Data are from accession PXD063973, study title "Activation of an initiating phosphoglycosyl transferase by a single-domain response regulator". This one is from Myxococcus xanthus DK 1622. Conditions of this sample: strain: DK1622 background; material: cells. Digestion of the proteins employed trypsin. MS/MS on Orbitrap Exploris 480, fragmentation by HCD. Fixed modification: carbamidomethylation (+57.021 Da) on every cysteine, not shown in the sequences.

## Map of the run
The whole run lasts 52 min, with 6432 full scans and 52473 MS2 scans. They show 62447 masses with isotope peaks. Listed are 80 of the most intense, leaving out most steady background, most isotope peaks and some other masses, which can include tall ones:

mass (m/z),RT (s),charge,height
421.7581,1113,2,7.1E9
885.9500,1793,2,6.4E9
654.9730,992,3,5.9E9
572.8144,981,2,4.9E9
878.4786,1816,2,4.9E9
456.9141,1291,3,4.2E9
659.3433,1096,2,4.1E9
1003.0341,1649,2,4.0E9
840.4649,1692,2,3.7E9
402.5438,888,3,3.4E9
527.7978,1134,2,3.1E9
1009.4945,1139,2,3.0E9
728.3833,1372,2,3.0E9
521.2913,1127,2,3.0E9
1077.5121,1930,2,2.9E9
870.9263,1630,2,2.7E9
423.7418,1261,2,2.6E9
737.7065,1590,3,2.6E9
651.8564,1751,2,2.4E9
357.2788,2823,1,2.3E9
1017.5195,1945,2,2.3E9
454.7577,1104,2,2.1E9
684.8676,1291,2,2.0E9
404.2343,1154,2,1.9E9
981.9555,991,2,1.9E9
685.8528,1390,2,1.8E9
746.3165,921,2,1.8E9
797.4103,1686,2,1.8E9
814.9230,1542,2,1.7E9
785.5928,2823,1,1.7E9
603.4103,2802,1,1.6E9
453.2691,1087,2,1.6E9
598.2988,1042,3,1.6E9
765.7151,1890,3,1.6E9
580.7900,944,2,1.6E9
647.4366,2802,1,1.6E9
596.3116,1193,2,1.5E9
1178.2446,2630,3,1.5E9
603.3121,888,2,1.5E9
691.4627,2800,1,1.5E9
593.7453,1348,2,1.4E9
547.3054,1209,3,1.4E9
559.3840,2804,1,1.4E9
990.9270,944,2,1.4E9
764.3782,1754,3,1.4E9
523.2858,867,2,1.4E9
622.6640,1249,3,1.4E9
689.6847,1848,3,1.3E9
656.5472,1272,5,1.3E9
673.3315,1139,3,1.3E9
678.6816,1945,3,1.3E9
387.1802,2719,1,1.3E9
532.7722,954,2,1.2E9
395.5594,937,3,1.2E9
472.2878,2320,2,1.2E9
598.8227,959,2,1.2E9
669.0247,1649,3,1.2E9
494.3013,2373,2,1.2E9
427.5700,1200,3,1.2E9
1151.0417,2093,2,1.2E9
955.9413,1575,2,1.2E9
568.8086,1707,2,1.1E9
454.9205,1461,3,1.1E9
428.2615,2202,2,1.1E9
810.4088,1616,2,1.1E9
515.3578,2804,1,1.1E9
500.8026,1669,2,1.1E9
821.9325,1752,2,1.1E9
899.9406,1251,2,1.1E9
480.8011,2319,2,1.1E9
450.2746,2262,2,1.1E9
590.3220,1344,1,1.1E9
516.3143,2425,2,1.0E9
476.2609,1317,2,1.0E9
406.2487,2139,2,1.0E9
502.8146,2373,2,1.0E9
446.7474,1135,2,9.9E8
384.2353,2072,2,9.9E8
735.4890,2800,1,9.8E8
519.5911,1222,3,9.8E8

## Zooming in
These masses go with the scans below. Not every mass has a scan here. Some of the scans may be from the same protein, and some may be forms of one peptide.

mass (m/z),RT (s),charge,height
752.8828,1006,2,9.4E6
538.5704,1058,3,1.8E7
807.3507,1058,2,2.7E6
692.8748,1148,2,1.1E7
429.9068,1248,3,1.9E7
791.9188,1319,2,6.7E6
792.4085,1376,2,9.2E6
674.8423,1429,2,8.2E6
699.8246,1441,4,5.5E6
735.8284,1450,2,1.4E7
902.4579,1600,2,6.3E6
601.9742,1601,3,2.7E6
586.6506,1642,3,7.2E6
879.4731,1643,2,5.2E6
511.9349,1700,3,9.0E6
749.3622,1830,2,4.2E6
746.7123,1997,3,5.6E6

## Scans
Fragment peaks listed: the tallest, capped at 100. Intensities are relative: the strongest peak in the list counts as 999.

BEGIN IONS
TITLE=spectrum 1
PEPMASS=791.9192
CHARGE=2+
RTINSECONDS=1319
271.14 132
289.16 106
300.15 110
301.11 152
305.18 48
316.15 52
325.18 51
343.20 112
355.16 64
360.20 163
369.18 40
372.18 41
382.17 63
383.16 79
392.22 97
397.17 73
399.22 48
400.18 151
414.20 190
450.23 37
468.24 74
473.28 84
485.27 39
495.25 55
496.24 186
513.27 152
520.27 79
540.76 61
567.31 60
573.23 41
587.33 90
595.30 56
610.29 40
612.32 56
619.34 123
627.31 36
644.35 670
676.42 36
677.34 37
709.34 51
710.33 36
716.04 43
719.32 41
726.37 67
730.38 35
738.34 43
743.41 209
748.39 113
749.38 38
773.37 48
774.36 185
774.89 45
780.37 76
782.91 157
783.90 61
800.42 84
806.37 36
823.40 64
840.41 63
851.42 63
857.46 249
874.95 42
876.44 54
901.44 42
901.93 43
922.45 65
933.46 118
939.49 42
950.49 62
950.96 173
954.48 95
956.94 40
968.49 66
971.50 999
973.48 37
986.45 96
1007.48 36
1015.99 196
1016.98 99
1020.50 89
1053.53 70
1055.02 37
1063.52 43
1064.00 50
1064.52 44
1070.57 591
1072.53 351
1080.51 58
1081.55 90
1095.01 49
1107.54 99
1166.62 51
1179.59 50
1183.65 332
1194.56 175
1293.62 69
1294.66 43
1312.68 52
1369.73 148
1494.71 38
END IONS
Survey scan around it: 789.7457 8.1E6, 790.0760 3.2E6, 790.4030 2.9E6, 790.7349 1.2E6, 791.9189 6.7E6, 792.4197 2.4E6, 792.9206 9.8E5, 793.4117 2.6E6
Peaks accounted for:
271.14 b3
289.16 y2
300.15 internal GEL
301.11 internal NGE
360.20 y3
372.18 a4
382.17 b4-H2O
383.16 b4-NH3
399.22 internal GELV
400.18 b4
414.20 internal NGEL
473.28 y4
495.25 b5-H2O
496.24 b5-NH3
513.27 b5
587.33 y5
595.30 b6-NH3
612.32 b6
644.35 y6
709.34 b7-NH3
726.37 b7
743.41 y7
782.91 precursor-H2O^2
823.40 b8-NH3
840.41 b8
857.46 y8
922.45 b9-NH3
939.49 b9
954.48 y9-NH3
971.50 y9
1053.53 y10-NH3
1070.57 y10
1166.62 y11-NH3
1183.65 y11
1294.66 b13
1312.68 y12
1369.73 y13
Candidate: VNGELVNNVGNLANR [0.98]

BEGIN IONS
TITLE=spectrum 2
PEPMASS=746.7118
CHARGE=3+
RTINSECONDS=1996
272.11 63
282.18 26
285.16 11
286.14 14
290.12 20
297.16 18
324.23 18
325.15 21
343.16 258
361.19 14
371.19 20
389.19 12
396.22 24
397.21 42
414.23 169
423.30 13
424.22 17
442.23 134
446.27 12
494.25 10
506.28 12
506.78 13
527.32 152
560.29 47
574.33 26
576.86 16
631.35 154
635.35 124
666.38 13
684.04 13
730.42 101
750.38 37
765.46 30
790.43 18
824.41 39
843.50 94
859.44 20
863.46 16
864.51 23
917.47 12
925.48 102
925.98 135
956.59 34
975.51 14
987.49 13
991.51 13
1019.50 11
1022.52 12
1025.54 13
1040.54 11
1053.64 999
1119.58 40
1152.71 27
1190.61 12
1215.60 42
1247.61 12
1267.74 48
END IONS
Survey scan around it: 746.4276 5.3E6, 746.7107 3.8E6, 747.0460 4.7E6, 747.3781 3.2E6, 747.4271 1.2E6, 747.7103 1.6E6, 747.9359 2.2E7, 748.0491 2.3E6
Peaks accounted for:
272.11 b3-H2O
290.12 b3
361.19 a4
389.19 b4
635.35 y5
750.38 y6
863.46 y7
925.48 y15^2
925.98 y15^2 13C
991.51 y8
1019.50 b9
1040.54 y17^2
1247.61 b11
Candidate: GTMVPVRDYLDQLDPSYLR [0.90]

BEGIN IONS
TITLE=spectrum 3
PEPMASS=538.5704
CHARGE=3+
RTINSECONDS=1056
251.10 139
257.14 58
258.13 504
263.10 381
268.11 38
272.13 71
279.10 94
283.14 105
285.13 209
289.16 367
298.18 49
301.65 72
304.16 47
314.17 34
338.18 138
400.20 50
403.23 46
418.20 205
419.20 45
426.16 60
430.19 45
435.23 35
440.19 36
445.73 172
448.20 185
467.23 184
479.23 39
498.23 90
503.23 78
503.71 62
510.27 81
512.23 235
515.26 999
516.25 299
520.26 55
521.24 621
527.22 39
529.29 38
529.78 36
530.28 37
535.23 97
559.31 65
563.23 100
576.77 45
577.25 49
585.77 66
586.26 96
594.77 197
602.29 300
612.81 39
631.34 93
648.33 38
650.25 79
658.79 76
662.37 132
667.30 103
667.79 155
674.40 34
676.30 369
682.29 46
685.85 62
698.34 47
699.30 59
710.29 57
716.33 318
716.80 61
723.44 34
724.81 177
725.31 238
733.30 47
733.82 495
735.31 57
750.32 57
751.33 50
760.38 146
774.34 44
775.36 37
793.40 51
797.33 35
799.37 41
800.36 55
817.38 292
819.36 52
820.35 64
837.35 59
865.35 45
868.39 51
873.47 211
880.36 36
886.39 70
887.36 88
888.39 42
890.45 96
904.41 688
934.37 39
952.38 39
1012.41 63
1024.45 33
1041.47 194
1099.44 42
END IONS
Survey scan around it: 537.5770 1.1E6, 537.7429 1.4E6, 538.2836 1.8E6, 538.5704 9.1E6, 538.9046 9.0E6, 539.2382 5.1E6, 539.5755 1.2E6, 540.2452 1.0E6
Peaks accounted for:
251.10 internal DY-CO
257.14 internal FH-CO
258.13 y4^2
263.10 b2
272.13 y2-NH3
279.10 internal DY
285.13 internal FH
289.16 y2
301.65 y5^2
400.20 y3-H2O
418.20 y3
426.16 b3
440.19 internal HSTN
448.20 internal YFH
498.23 y4-NH3
512.23 y9-H2O^2
515.26 y4
521.24 y9^2
535.23 internal YFHS
563.23 internal DYFH
585.77 y10-H2O^2
586.26 y10-NH3^2
594.77 y10^2
602.29 y5
667.30 y11-H2O^2
667.79 y11-NH3^2
676.30 y11^2
682.29 a5
699.30 y6-NH3
710.29 b5
716.33 y6
724.81 y12-H2O^2
725.31 y12-NH3^2
733.82 y12^2
797.33 b6
799.37 y7-H2O
800.36 y7-NH3
817.38 y7
880.36 b7-H2O
904.41 y8
1012.41 b8
1024.45 y9-NH3
1041.47 y9
1099.44 b9
Candidate: FDYFHSTNSPENR [0.99]

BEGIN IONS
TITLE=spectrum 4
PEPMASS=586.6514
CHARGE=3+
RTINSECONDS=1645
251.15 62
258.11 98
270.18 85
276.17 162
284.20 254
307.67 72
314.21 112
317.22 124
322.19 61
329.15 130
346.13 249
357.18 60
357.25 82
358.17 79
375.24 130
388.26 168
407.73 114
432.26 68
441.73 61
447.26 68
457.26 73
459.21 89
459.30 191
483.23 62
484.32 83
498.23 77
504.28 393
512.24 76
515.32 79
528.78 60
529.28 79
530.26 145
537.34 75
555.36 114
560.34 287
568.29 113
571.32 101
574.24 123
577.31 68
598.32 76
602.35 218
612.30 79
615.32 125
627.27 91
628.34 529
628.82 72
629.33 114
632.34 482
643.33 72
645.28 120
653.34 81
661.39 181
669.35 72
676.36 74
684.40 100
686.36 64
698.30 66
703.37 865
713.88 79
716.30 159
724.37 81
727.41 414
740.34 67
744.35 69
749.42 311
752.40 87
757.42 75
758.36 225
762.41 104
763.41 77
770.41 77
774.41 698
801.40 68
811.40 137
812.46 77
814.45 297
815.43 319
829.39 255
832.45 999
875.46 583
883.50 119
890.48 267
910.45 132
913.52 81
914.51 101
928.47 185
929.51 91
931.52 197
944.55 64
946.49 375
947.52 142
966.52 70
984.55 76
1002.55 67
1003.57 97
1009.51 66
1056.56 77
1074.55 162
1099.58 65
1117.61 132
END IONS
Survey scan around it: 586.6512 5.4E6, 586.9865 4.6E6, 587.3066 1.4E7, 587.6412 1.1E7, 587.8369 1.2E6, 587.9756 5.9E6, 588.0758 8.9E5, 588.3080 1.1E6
Peaks accounted for:
270.18 internal LVG
276.17 y2
307.67 y5-H2O^2
314.21 b3
329.15 internal AEQ
357.18 internal QEV
375.24 y3
484.32 b5
504.28 y4
528.78 y10-H2O^2
529.28 y10-NH3^2
537.34 b6-H2O
555.36 b6
615.32 y5-NH3
628.82 y12-H2O^2
632.34 y5
684.40 b7
686.36 y6-NH3
703.37 y6
713.88 y14-H2O^2
763.41 y15-H2O^2
774.41 y7
812.46 b8
875.46 y8
883.50 b9
928.47 y9-H2O
946.49 y9
966.52 b10-H2O
984.55 b10
1056.56 y10-H2O
1074.55 y10
Candidate: TLVGLAEQATAAQEVTR [0.99]

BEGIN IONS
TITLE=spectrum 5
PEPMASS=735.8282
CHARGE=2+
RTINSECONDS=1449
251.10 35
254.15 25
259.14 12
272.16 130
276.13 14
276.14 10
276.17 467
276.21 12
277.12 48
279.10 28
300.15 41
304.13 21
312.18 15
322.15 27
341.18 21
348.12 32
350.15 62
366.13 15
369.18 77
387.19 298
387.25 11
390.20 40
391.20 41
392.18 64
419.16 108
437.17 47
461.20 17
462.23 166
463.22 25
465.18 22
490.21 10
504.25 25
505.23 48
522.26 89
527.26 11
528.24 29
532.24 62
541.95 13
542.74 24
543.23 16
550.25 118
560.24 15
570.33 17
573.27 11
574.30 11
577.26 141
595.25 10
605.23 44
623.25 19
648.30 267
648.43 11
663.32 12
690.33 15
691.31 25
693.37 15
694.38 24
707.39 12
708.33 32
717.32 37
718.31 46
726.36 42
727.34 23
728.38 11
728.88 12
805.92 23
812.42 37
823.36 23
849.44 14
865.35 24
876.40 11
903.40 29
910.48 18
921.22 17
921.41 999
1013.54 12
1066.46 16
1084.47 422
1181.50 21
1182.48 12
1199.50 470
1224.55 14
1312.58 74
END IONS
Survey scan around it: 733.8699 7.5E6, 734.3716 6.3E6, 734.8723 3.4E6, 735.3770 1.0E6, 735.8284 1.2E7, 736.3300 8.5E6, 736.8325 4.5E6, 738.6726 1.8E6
Peaks accounted for:
251.10 internal DY-CO
254.15 b3-H2O
259.14 y2-NH3
272.16 b3
276.17 y2
279.10 internal DY
300.15 internal ALD
322.15 internal YW-CO
350.15 internal YW
369.18 b4-H2O
387.19 b4
392.18 internal LDY
461.20 y8^2
462.23 y4
465.18 internal DYW
522.26 a5
532.24 b5-H2O
542.74 y9^2
550.25 b5
560.24 y5-NH3
577.26 y5
648.30 y6
717.32 y7-H2O
823.36 b7
903.40 y8-H2O
921.41 y8
1066.46 y9-H2O
1084.47 y9
1181.50 y10-H2O
1199.50 y10
1312.58 y11
Candidate: SALDYWSADADTR [0.99]

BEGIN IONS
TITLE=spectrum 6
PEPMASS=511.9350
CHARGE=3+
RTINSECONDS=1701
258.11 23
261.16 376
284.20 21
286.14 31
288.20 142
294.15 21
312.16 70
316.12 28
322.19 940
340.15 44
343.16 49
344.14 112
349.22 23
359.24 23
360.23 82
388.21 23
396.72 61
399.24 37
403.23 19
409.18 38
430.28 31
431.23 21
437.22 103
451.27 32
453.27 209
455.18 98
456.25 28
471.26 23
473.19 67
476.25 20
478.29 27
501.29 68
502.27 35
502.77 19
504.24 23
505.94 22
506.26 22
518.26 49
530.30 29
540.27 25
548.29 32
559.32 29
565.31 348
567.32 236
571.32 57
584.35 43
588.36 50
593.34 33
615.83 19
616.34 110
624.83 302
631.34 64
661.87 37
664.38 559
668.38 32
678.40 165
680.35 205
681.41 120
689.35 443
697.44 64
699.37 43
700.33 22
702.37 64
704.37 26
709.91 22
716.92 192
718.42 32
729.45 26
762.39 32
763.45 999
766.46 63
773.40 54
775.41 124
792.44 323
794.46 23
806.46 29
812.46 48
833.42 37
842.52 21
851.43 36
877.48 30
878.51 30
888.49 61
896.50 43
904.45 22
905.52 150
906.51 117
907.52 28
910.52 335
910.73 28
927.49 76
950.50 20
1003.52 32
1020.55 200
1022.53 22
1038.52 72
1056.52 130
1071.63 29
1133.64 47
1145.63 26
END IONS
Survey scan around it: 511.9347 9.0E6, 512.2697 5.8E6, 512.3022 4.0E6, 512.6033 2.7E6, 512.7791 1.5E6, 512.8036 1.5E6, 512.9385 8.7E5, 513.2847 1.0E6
Peaks accounted for:
286.14 b3
322.19 y2
343.16 internal DLN
344.14 internal VED
388.21 y6-NH3^2
396.72 y6^2
437.22 y3
453.27 y7^2
456.25 internal LDLN
471.26 internal NLKD
473.19 internal EDLD
506.26 precursor-NH3^3
565.31 y4
567.32 y9^2
615.83 y10-H2O^2
624.83 y10^2
678.40 y5
680.35 b12^2
689.35 y11^2
775.41 y6-NH3
792.44 y6
888.49 y7-NH3
905.52 y7
1003.52 y8-NH3
1020.55 y8
1133.64 y9
Candidate: GVEDLDLNLKDFR [0.99]

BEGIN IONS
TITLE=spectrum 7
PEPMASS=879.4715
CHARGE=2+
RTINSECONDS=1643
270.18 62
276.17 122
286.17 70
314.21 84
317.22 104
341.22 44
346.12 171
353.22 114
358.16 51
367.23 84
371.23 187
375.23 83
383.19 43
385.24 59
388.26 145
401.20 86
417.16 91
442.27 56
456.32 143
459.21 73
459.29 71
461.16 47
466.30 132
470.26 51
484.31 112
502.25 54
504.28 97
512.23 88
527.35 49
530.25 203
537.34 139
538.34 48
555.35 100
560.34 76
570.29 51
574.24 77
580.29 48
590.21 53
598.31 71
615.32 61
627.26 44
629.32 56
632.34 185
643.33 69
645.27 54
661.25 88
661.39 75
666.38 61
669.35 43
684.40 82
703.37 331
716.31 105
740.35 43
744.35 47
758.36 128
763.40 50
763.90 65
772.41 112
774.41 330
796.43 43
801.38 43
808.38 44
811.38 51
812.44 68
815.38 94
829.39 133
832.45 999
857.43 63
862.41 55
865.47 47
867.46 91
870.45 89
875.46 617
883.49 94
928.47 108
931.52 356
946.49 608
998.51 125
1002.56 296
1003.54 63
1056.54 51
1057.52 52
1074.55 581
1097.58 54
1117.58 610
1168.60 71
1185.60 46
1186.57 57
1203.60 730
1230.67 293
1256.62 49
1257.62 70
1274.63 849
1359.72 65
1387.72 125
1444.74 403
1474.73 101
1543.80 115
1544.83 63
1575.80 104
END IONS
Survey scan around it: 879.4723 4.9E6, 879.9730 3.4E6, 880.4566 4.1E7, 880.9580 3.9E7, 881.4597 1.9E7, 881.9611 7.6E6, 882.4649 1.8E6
The same neutral mass as scan 4, in a different charge state and at about the same time. Shared peaks include that scan's y3, y4, y5, y6, y7, y8, y9 and y10.
Peaks accounted for:
270.18 internal LVG
276.17 y2
314.21 b3
341.22 internal VGLA
353.22 b4-H2O
371.23 b4
375.23 y3
466.30 b5-H2O
484.31 b5
504.28 y4
527.35 a6
537.34 b6-H2O
555.35 b6
632.34 y5
666.38 b7-H2O
684.40 b7
703.37 y6
763.40 y15-H2O^2
763.90 y15-NH3^2
772.41 y15^2
774.41 y7
875.46 y8
883.49 b9
946.49 y9
1056.54 y10-H2O
1057.52 y10-NH3
1074.55 y10
1185.60 y11-H2O
1186.57 y11-NH3
1203.60 y11
1256.62 y12-H2O
1257.62 y12-NH3
1274.63 y12
1387.72 y13
1444.74 y14
1543.80 y15
Candidate: TLVGLAEQATAAQEVTR [0.99]
Further peaks fit a co-eluting peptide: AITDELDAVGNTTAAIGK, 2+, precursor 880.46. Ions: b3 286.17, y3 317.22, y4 388.26, b4 401.20, y5 459.29, b5 530.25, y6 560.34, b6 643.33, y7 661.39, b7 758.36, b8 829.39, y9 832.45, y10 931.52, y11 1002.56, y12 1117.58, y13 1230.67, y14 1359.72, y15 1474.73, y16 1575.80

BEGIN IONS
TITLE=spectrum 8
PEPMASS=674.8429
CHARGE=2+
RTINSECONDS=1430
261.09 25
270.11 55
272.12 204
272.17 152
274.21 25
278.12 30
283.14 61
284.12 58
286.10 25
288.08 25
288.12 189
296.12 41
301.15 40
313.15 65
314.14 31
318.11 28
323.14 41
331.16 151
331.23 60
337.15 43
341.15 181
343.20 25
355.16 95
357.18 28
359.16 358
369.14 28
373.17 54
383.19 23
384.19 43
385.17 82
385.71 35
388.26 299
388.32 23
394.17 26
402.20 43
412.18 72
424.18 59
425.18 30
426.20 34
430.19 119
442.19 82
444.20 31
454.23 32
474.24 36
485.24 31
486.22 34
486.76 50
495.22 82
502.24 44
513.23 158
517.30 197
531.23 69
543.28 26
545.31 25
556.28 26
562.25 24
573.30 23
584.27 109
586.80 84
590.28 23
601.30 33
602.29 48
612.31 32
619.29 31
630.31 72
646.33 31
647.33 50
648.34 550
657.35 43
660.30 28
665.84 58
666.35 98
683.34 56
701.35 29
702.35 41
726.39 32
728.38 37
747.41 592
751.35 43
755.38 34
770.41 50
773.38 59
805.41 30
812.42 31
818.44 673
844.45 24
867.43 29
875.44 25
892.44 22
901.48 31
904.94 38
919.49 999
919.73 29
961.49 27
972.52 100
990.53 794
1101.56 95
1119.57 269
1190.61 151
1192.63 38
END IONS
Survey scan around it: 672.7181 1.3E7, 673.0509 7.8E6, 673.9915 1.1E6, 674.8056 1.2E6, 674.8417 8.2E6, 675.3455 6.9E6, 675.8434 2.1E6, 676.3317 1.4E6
Peaks accounted for:
261.09 internal ME
270.11 internal SAE-H2O
272.12 internal AEA
288.12 internal SAE
318.11 internal MEG
331.16 a4
331.23 y3
341.15 b4-H2O
359.16 b4
373.17 internal AEAT
388.26 y4
402.20 a5
412.18 b5-H2O
430.19 b5
486.76 y10-H2O^2
513.23 b6-H2O
517.30 y5
584.27 b7-H2O
586.80 y12-H2O^2
630.31 y13-H2O^2
648.34 y6
665.84 precursor-H2O^2
683.34 b8-H2O
701.35 b8
747.41 y7
818.44 y8
901.48 y9-H2O
919.49 y9
972.52 y10-H2O
990.53 y10
1101.56 y11-H2O
1119.57 y11
1190.61 y12
Candidate: ASAEATAVMEGLAK [0.99]

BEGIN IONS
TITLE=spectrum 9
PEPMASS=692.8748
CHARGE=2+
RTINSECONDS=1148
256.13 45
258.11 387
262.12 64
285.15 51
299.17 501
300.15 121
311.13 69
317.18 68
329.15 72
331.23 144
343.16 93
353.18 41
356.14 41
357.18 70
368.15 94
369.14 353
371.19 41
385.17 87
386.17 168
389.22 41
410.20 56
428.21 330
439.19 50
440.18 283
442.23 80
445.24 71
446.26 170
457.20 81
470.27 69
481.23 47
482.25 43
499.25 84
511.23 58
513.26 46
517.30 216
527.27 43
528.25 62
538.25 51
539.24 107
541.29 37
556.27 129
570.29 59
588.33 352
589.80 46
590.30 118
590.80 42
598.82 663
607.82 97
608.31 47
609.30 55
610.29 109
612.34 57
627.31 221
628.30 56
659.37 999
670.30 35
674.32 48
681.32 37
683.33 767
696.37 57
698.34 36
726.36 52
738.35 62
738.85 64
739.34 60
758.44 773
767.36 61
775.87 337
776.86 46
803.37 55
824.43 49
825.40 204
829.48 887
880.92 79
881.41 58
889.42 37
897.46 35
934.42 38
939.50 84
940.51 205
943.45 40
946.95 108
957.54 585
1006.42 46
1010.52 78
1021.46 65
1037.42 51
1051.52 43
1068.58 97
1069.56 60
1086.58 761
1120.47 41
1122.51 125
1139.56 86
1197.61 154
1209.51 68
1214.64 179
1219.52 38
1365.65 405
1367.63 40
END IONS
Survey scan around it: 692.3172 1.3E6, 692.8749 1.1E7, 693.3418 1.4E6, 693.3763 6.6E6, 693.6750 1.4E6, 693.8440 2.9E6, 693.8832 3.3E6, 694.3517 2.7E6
Peaks accounted for:
258.11 internal QE
299.17 b3
300.15 internal ADL
311.13 internal EQA-H2O
329.15 internal EQA
331.23 y3
357.18 internal VQE
368.15 internal QEQ-H2O
371.19 internal AADL
386.17 internal QEQ
410.20 b4-H2O
428.21 b4
446.26 y4
457.20 internal QEQA
470.27 y10-H2O^2
517.30 y5
539.24 b5-NH3
556.27 b5
588.33 y6
598.82 y12-H2O^2
607.82 y12^2
609.30 b6-H2O
610.29 b6-NH3
627.31 b6
659.37 y7
758.44 y8
829.48 y9
940.51 y10-NH3
957.54 y10
1068.58 y11-H2O
1086.58 y11
1197.61 y12-NH3
1214.64 y12
Candidate: AVQEQAVAAADLAK [0.99]

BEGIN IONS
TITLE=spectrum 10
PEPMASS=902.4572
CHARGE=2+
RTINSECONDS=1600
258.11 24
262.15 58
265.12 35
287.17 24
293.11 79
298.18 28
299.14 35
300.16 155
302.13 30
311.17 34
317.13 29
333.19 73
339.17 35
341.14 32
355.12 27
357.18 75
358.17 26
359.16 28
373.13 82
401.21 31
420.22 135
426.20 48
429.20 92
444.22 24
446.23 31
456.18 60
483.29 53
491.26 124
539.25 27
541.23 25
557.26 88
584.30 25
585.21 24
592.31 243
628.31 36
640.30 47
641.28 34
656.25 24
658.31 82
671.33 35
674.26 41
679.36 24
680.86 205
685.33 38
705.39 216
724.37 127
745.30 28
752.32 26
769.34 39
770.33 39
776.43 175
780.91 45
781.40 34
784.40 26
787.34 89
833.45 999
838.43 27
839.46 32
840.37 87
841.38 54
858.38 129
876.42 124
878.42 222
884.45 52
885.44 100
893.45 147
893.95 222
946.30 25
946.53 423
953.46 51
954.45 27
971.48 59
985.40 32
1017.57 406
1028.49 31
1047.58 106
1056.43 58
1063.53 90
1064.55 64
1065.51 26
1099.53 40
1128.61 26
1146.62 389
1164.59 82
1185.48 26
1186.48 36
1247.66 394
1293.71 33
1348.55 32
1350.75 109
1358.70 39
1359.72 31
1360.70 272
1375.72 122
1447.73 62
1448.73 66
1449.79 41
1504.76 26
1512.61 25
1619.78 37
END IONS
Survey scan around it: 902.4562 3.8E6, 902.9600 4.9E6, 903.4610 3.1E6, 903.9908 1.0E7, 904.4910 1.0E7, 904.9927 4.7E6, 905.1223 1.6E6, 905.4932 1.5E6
Peaks accounted for:
258.11 internal EQ
262.15 y2
300.16 b3
302.13 internal TEA
333.19 y3
341.14 internal EQT-H2O
359.16 internal EQT
401.21 a4
420.22 y4
429.20 b4
491.26 y5
539.25 b5-H2O
557.26 b5
592.31 y6
640.30 b6-H2O
641.28 b6-NH3
658.31 b6
679.36 y14-H2O^2
705.39 y7
769.34 b7-H2O
770.33 b7-NH3
776.43 y8
787.34 b7
833.45 y9
858.38 b8
893.45 precursor-H2O^2
893.95 precursor-NH3^2
946.53 y10
953.46 b9-H2O
954.45 b9-NH3
971.48 b9
1017.57 y11
1028.49 b10
1099.53 b11
1128.61 y12-H2O
1146.62 y12
1247.66 y13
1358.70 y14-NH3
1375.72 y14
1504.76 y15
1619.78 y16
Candidate: ALDEQTEALGALTASASR [0.99]

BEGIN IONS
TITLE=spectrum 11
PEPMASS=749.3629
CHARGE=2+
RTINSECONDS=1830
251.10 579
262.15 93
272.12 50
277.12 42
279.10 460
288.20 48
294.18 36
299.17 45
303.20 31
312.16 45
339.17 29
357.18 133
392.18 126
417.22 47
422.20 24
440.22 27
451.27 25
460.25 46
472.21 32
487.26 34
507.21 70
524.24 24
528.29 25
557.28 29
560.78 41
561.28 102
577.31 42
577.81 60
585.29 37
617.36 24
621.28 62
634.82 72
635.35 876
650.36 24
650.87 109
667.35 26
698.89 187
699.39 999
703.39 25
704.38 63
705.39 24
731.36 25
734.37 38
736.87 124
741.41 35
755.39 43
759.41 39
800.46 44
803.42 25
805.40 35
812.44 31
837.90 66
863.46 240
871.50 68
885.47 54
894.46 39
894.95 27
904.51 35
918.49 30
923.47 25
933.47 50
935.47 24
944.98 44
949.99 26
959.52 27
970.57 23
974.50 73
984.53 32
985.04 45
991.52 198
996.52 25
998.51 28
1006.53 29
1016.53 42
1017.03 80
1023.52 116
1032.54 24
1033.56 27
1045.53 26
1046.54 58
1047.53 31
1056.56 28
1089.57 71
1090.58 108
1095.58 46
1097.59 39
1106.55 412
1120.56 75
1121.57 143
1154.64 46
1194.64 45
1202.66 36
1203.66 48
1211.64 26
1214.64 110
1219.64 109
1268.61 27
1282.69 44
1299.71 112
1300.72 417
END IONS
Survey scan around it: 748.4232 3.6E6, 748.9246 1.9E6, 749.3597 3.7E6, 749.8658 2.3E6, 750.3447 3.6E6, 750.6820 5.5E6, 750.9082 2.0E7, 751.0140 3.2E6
Compared with scan 2, the neutral mass is about 740.40 Da lighter. The peaks in common include scan 2's y5, y7 and y8. Moved by the same mass: that scan's b9 to 279.10 (b2 here), b11 to 507.21 (b4 here).
Peaks accounted for:
251.10 a2
279.10 b2
288.20 y2
357.18 internal LDQ
392.18 b3
472.21 internal DQLD
487.26 y8-H2O^2
507.21 b4
635.35 y5
863.46 y7
974.50 y8-NH3
991.52 y8
1106.55 y9
1219.64 y10
Candidate: DYLDQLDPSYLR [0.99]
Further peaks fit a co-eluting peptide: VPPLGESITEAVVGK, 2+, precursor 748.42. Ions: b3 294.18, y3 303.20, y12 1202.66, y13 1299.71

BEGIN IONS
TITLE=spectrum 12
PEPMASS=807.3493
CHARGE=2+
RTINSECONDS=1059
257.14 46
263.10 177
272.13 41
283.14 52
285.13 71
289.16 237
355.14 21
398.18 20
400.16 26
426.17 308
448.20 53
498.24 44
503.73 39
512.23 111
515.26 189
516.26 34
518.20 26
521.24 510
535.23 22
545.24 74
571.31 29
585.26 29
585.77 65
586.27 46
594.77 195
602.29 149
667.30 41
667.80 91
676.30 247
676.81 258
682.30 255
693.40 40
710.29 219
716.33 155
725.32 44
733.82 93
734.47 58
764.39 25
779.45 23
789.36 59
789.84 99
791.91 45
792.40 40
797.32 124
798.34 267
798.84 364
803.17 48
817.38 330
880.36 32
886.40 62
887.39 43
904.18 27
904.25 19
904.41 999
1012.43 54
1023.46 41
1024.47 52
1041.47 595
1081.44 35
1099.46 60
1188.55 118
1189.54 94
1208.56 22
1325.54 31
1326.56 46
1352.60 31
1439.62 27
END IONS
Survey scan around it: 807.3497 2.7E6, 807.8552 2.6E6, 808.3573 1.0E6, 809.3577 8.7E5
The same neutral mass as scan 3, in a different charge state and at about the same time. The peaks in common include that scan's y6, y7, y8, y9, y9^2, y10^2, y11^2 and y12^2.
Peaks accounted for:
257.14 internal FH-CO
263.10 b2
272.13 y2-NH3
285.13 internal FH
289.16 y2
398.18 a3
426.17 b3
448.20 internal YFH
498.24 y4-NH3
512.23 y9-H2O^2
515.26 y4
521.24 y9^2
535.23 internal YFHS
585.26 y5-NH3
585.77 y10-H2O^2
586.27 y10-NH3^2
594.77 y10^2
602.29 y5
667.30 y11-H2O^2
667.80 y11-NH3^2
676.30 y11^2
676.81 y11^2 13C
682.30 a5
710.29 b5
716.33 y6
725.32 y12-NH3^2
733.82 y12^2
797.32 b6
798.34 precursor-H2O^2
798.84 precursor-NH3^2
817.38 y7
880.36 b7-H2O
886.40 y8-H2O
887.39 y8-NH3
904.41 y8
1012.43 b8
1023.46 y9-H2O
1024.47 y9-H2O 13C
1041.47 y9
1081.44 b9-H2O
1099.46 b9
1188.55 y10
1325.54 b11
Candidate: FDYFHSTNSPENR [0.99]

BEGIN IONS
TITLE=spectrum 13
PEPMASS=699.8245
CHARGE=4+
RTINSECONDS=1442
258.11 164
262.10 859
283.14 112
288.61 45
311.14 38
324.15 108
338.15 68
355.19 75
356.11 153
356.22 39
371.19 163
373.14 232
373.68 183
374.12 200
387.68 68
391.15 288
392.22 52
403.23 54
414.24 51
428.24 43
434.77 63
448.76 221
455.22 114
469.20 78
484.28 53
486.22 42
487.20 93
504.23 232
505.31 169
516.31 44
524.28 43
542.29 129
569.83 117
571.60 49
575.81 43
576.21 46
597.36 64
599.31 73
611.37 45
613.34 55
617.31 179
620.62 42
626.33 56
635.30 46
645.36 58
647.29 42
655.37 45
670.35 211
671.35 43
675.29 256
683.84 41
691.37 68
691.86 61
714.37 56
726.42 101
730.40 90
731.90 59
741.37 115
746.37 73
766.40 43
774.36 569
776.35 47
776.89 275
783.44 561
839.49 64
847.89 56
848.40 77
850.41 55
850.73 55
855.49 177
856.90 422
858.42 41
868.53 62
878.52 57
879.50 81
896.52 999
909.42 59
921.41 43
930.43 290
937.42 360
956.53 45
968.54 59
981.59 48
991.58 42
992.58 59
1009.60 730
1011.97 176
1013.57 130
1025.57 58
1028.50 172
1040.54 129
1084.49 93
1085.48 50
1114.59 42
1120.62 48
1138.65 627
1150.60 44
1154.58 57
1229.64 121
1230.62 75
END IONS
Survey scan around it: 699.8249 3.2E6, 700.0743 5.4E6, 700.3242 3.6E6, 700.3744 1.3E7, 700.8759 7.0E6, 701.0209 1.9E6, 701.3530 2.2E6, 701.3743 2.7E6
Peaks accounted for:
288.61 b5^2
338.15 b6^2
356.22 internal IEL
387.68 b7^2
403.23 y4
428.24 y8^2
516.31 y5
571.60 y16^3
575.81 y11^2
576.21 b5
620.62 y17^3
626.33 y12^2
645.36 y6
675.29 b6
683.84 y13^2
741.37 y14^2
774.36 b7
776.89 y15^2
847.89 y16-H2O^2
848.40 y16-NH3^2
850.41 y23^3
855.49 y8
856.90 y16^2
909.42 a8
921.41 y17-H2O^2
930.43 y17^2
937.42 b8
956.53 y9
1011.97 y18^2
1013.57 y10
1084.49 b9
Candidate: SCGRDVVYFCADDTHGTPIELNAAK [0.99]

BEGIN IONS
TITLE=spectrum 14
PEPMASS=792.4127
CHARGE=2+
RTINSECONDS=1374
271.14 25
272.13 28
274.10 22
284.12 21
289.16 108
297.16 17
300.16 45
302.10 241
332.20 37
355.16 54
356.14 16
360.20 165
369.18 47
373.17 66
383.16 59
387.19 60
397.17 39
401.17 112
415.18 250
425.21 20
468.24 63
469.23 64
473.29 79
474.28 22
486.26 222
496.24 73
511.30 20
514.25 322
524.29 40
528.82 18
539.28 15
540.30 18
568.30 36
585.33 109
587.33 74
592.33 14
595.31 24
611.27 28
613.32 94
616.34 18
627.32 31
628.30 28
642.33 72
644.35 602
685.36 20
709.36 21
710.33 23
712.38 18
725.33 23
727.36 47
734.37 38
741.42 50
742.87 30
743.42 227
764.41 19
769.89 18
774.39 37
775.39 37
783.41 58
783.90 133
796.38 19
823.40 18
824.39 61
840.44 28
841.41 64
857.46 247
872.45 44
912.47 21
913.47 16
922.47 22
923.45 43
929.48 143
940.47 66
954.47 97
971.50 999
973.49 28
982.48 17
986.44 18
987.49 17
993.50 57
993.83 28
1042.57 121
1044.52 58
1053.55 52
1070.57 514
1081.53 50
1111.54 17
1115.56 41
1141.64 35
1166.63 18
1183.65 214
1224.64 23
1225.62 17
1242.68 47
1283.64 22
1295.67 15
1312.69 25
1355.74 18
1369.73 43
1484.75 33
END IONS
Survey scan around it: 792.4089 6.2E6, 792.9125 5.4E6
Compared with scan 1, this peptide measures about 0.99 Da heavier. Recurring here: scan 1's y6, y7, y8, y9, y10, y11, y12 and y13. Shifted by that mass: that scan's b3 to 272.13, b4 to 401.17, b5 to 514.25, b6 to 613.32, b7 to 727.36.
Peaks accounted for:
271.14 internal NVG
272.13 b3
289.16 y2
300.16 internal GEL
302.10 internal N[+0.9840]GE
360.20 y3
373.17 a4
383.16 b4-H2O
401.17 b4
415.18 internal N[+0.9840]GEL
473.29 y4
486.26 y9^2
496.24 b5-H2O
514.25 b5
585.33 a6
587.33 y5
592.33 y11^2
595.31 b6-H2O
613.32 b6
627.32 y6-NH3
644.35 y6
685.36 y13^2
709.36 b7-H2O
710.33 b7-NH3
727.36 b7
734.37 y14-NH3^2
742.87 y14^2
743.42 y7
783.41 precursor-H2O^2
783.90 precursor-NH3^2
823.40 b8-H2O
824.39 b8-NH3
840.44 y8-NH3
841.41 b8
857.46 y8
912.47 a9
922.47 b9-H2O
923.45 b9-NH3
940.47 b9
954.47 y9-NH3
971.50 y9
1053.55 y10-NH3
1070.57 y10
1111.54 b11
1166.63 y11-NH3
1183.65 y11
1295.67 b13
1312.69 y12
1369.73 y13
1484.75 y14
Candidate: VN[+0.9840]GELVNNVGNLANR [0.99]

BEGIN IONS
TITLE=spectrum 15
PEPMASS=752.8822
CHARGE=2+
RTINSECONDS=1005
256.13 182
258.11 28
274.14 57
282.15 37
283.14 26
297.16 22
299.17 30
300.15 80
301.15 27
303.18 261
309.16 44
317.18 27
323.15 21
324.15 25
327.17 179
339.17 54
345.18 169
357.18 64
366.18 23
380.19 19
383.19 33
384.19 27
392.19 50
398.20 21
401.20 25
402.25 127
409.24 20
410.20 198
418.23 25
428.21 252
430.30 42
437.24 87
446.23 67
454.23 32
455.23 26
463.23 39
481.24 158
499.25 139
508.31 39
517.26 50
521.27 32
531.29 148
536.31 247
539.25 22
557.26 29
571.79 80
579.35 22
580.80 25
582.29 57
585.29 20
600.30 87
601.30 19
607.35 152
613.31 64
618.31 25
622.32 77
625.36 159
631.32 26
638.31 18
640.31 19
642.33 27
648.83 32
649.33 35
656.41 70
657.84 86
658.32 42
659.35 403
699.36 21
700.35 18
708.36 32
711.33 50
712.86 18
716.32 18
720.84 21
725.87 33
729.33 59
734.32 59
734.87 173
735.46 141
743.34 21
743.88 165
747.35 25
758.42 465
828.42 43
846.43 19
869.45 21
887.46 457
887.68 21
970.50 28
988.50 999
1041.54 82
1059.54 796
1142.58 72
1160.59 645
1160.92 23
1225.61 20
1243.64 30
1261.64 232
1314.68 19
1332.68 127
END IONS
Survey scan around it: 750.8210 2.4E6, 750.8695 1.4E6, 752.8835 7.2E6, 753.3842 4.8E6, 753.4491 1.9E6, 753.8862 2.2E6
Peaks accounted for:
256.13 internal TAT-H2O
258.11 internal QE
274.14 internal TAT
282.15 internal EVA-H2O
300.15 internal EVA
303.18 y3
317.18 a4
327.17 b4-H2O
339.17 internal EVQ-H2O
345.18 b4
357.18 internal EVQ
401.20 internal ATEV
402.25 y4
418.23 a5
428.21 b5-H2O
446.23 b5
499.25 b6-H2O
517.26 b6
521.27 y10-H2O^2
531.29 y5
571.79 y11-H2O^2
580.80 y11^2
600.30 b7-H2O
618.31 b7
622.32 y12-H2O^2
631.32 y12^2
642.33 y6-NH3
657.84 y13-H2O^2
658.32 y13-NH3^2
659.35 y6
708.36 y14-H2O^2
729.33 b8-H2O
743.88 precursor-H2O^2
747.35 b8
758.42 y7
846.43 b9
869.45 y8-H2O
887.46 y8
970.50 y9-H2O
988.50 y9
1041.54 y10-H2O
1059.54 y10
1142.58 y11-H2O
1160.59 y11
1243.64 y12-H2O
1261.64 y12
1314.68 y13-H2O
1332.68 y13
Candidate: ATATTATEVQEVAGR [0.99]

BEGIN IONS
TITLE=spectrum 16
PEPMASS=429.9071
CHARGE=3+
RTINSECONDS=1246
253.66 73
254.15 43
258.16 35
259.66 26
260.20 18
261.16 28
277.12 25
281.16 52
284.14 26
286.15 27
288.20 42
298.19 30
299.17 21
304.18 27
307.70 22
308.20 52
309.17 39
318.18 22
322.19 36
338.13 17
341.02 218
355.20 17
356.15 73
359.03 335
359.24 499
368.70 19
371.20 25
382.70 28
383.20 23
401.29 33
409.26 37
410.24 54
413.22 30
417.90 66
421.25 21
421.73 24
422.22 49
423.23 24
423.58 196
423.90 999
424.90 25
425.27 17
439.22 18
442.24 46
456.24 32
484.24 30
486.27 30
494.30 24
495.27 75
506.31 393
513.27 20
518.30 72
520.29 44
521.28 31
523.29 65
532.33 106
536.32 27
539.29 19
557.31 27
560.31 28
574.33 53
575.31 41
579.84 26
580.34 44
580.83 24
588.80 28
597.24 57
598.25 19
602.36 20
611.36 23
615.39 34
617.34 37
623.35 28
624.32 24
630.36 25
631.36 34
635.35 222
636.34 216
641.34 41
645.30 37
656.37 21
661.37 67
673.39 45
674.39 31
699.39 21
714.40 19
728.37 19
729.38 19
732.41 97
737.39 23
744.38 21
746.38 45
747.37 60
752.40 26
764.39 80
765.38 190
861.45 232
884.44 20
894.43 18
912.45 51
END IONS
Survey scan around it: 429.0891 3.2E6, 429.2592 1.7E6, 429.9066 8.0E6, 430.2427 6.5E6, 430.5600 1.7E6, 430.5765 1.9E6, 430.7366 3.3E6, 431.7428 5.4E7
Peaks accounted for:
253.66 y4^2
254.15 b5-NH3^2
261.16 internal FI
277.12 internal EF
281.16 b3-H2O
299.17 b3
309.17 y5-H2O^2
318.18 y5^2
338.13 internal PEE-H2O
355.20 internal KPE
356.15 internal PEE
359.24 y3
382.70 y6^2
383.20 b7-NH3^2
409.26 b4-H2O
410.24 b4-NH3
422.22 y7-H2O^2
423.90 precursor-H2O^3
456.24 b8-H2O^2
484.24 internal KPEE
486.27 y8-H2O^2
495.27 y8^2
506.31 y4
513.27 b9-NH3^2
617.34 y5-H2O
635.35 y5
636.34 b6-NH3
746.38 y6-H2O
747.37 y6-NH3
764.39 y6
765.38 b7-NH3
861.45 y7
912.45 b8-NH3
Candidate: QGLKPEEFIAR [0.99]

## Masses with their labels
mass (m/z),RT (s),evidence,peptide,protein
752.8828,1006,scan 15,ATATTATEVQEVAGR,Methyl-accepting chemotaxis protein (Q1CWZ6)
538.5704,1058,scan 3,FDYFHSTNSPENR,metG
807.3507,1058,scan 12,FDYFHSTNSPENR,metG
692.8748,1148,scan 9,AVQEQAVAAADLAK,Methyl-accepting chemotaxis protein (Q1CWZ6)
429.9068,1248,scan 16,QGLKPEEFIAR,metG
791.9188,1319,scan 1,VNGELVNNVGNLANR,metG
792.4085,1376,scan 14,VN[+0.9840]GELVNNVGNLANR,metG
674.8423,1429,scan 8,ASAEATAVMEGLAK,Methyl-accepting chemotaxis protein (Q1CWZ6)
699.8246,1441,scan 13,SCGRDVVYFCADDTHGTPIELNAAK,metG
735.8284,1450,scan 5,SALDYWSADADTR,metG
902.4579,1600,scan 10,ALDEQTEALGALTASASR,Methyl-accepting chemotaxis protein (Q1CWZ6)
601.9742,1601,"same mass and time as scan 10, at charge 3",ALDEQTEALGALTASASR,Methyl-accepting chemotaxis protein (Q1CWZ6)
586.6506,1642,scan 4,TLVGLAEQATAAQEVTR,Methyl-accepting chemotaxis protein (Q1CWZ6)
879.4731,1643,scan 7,TLVGLAEQATAAQEVTR,Methyl-accepting chemotaxis protein (Q1CWZ6)
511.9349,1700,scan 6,GVEDLDLNLKDFR,metG
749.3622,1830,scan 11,DYLDQLDPSYLR,metG
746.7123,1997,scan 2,GTMVPVRDYLDQLDPSYLR,metG

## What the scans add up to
- Scans 1, 2, 3, 5, 6, 11, 12, 13, 14 and 16: 8 peptides of Methionine--tRNA ligase (metG, Q1D8K2). These scans cover residues 38-73, 89-101, 275-287, 337-355, 365-377 and 380-394 of its 703 residues.
- Scans 4, 7, 8, 9, 10 and 15: 5 peptides of Methyl-accepting chemotaxis protein (MXAN_6962, Q1CWZ6). These scans cover residues 563-576, 616-632, 703-720, 731-744 and 766-780 of its 821 residues.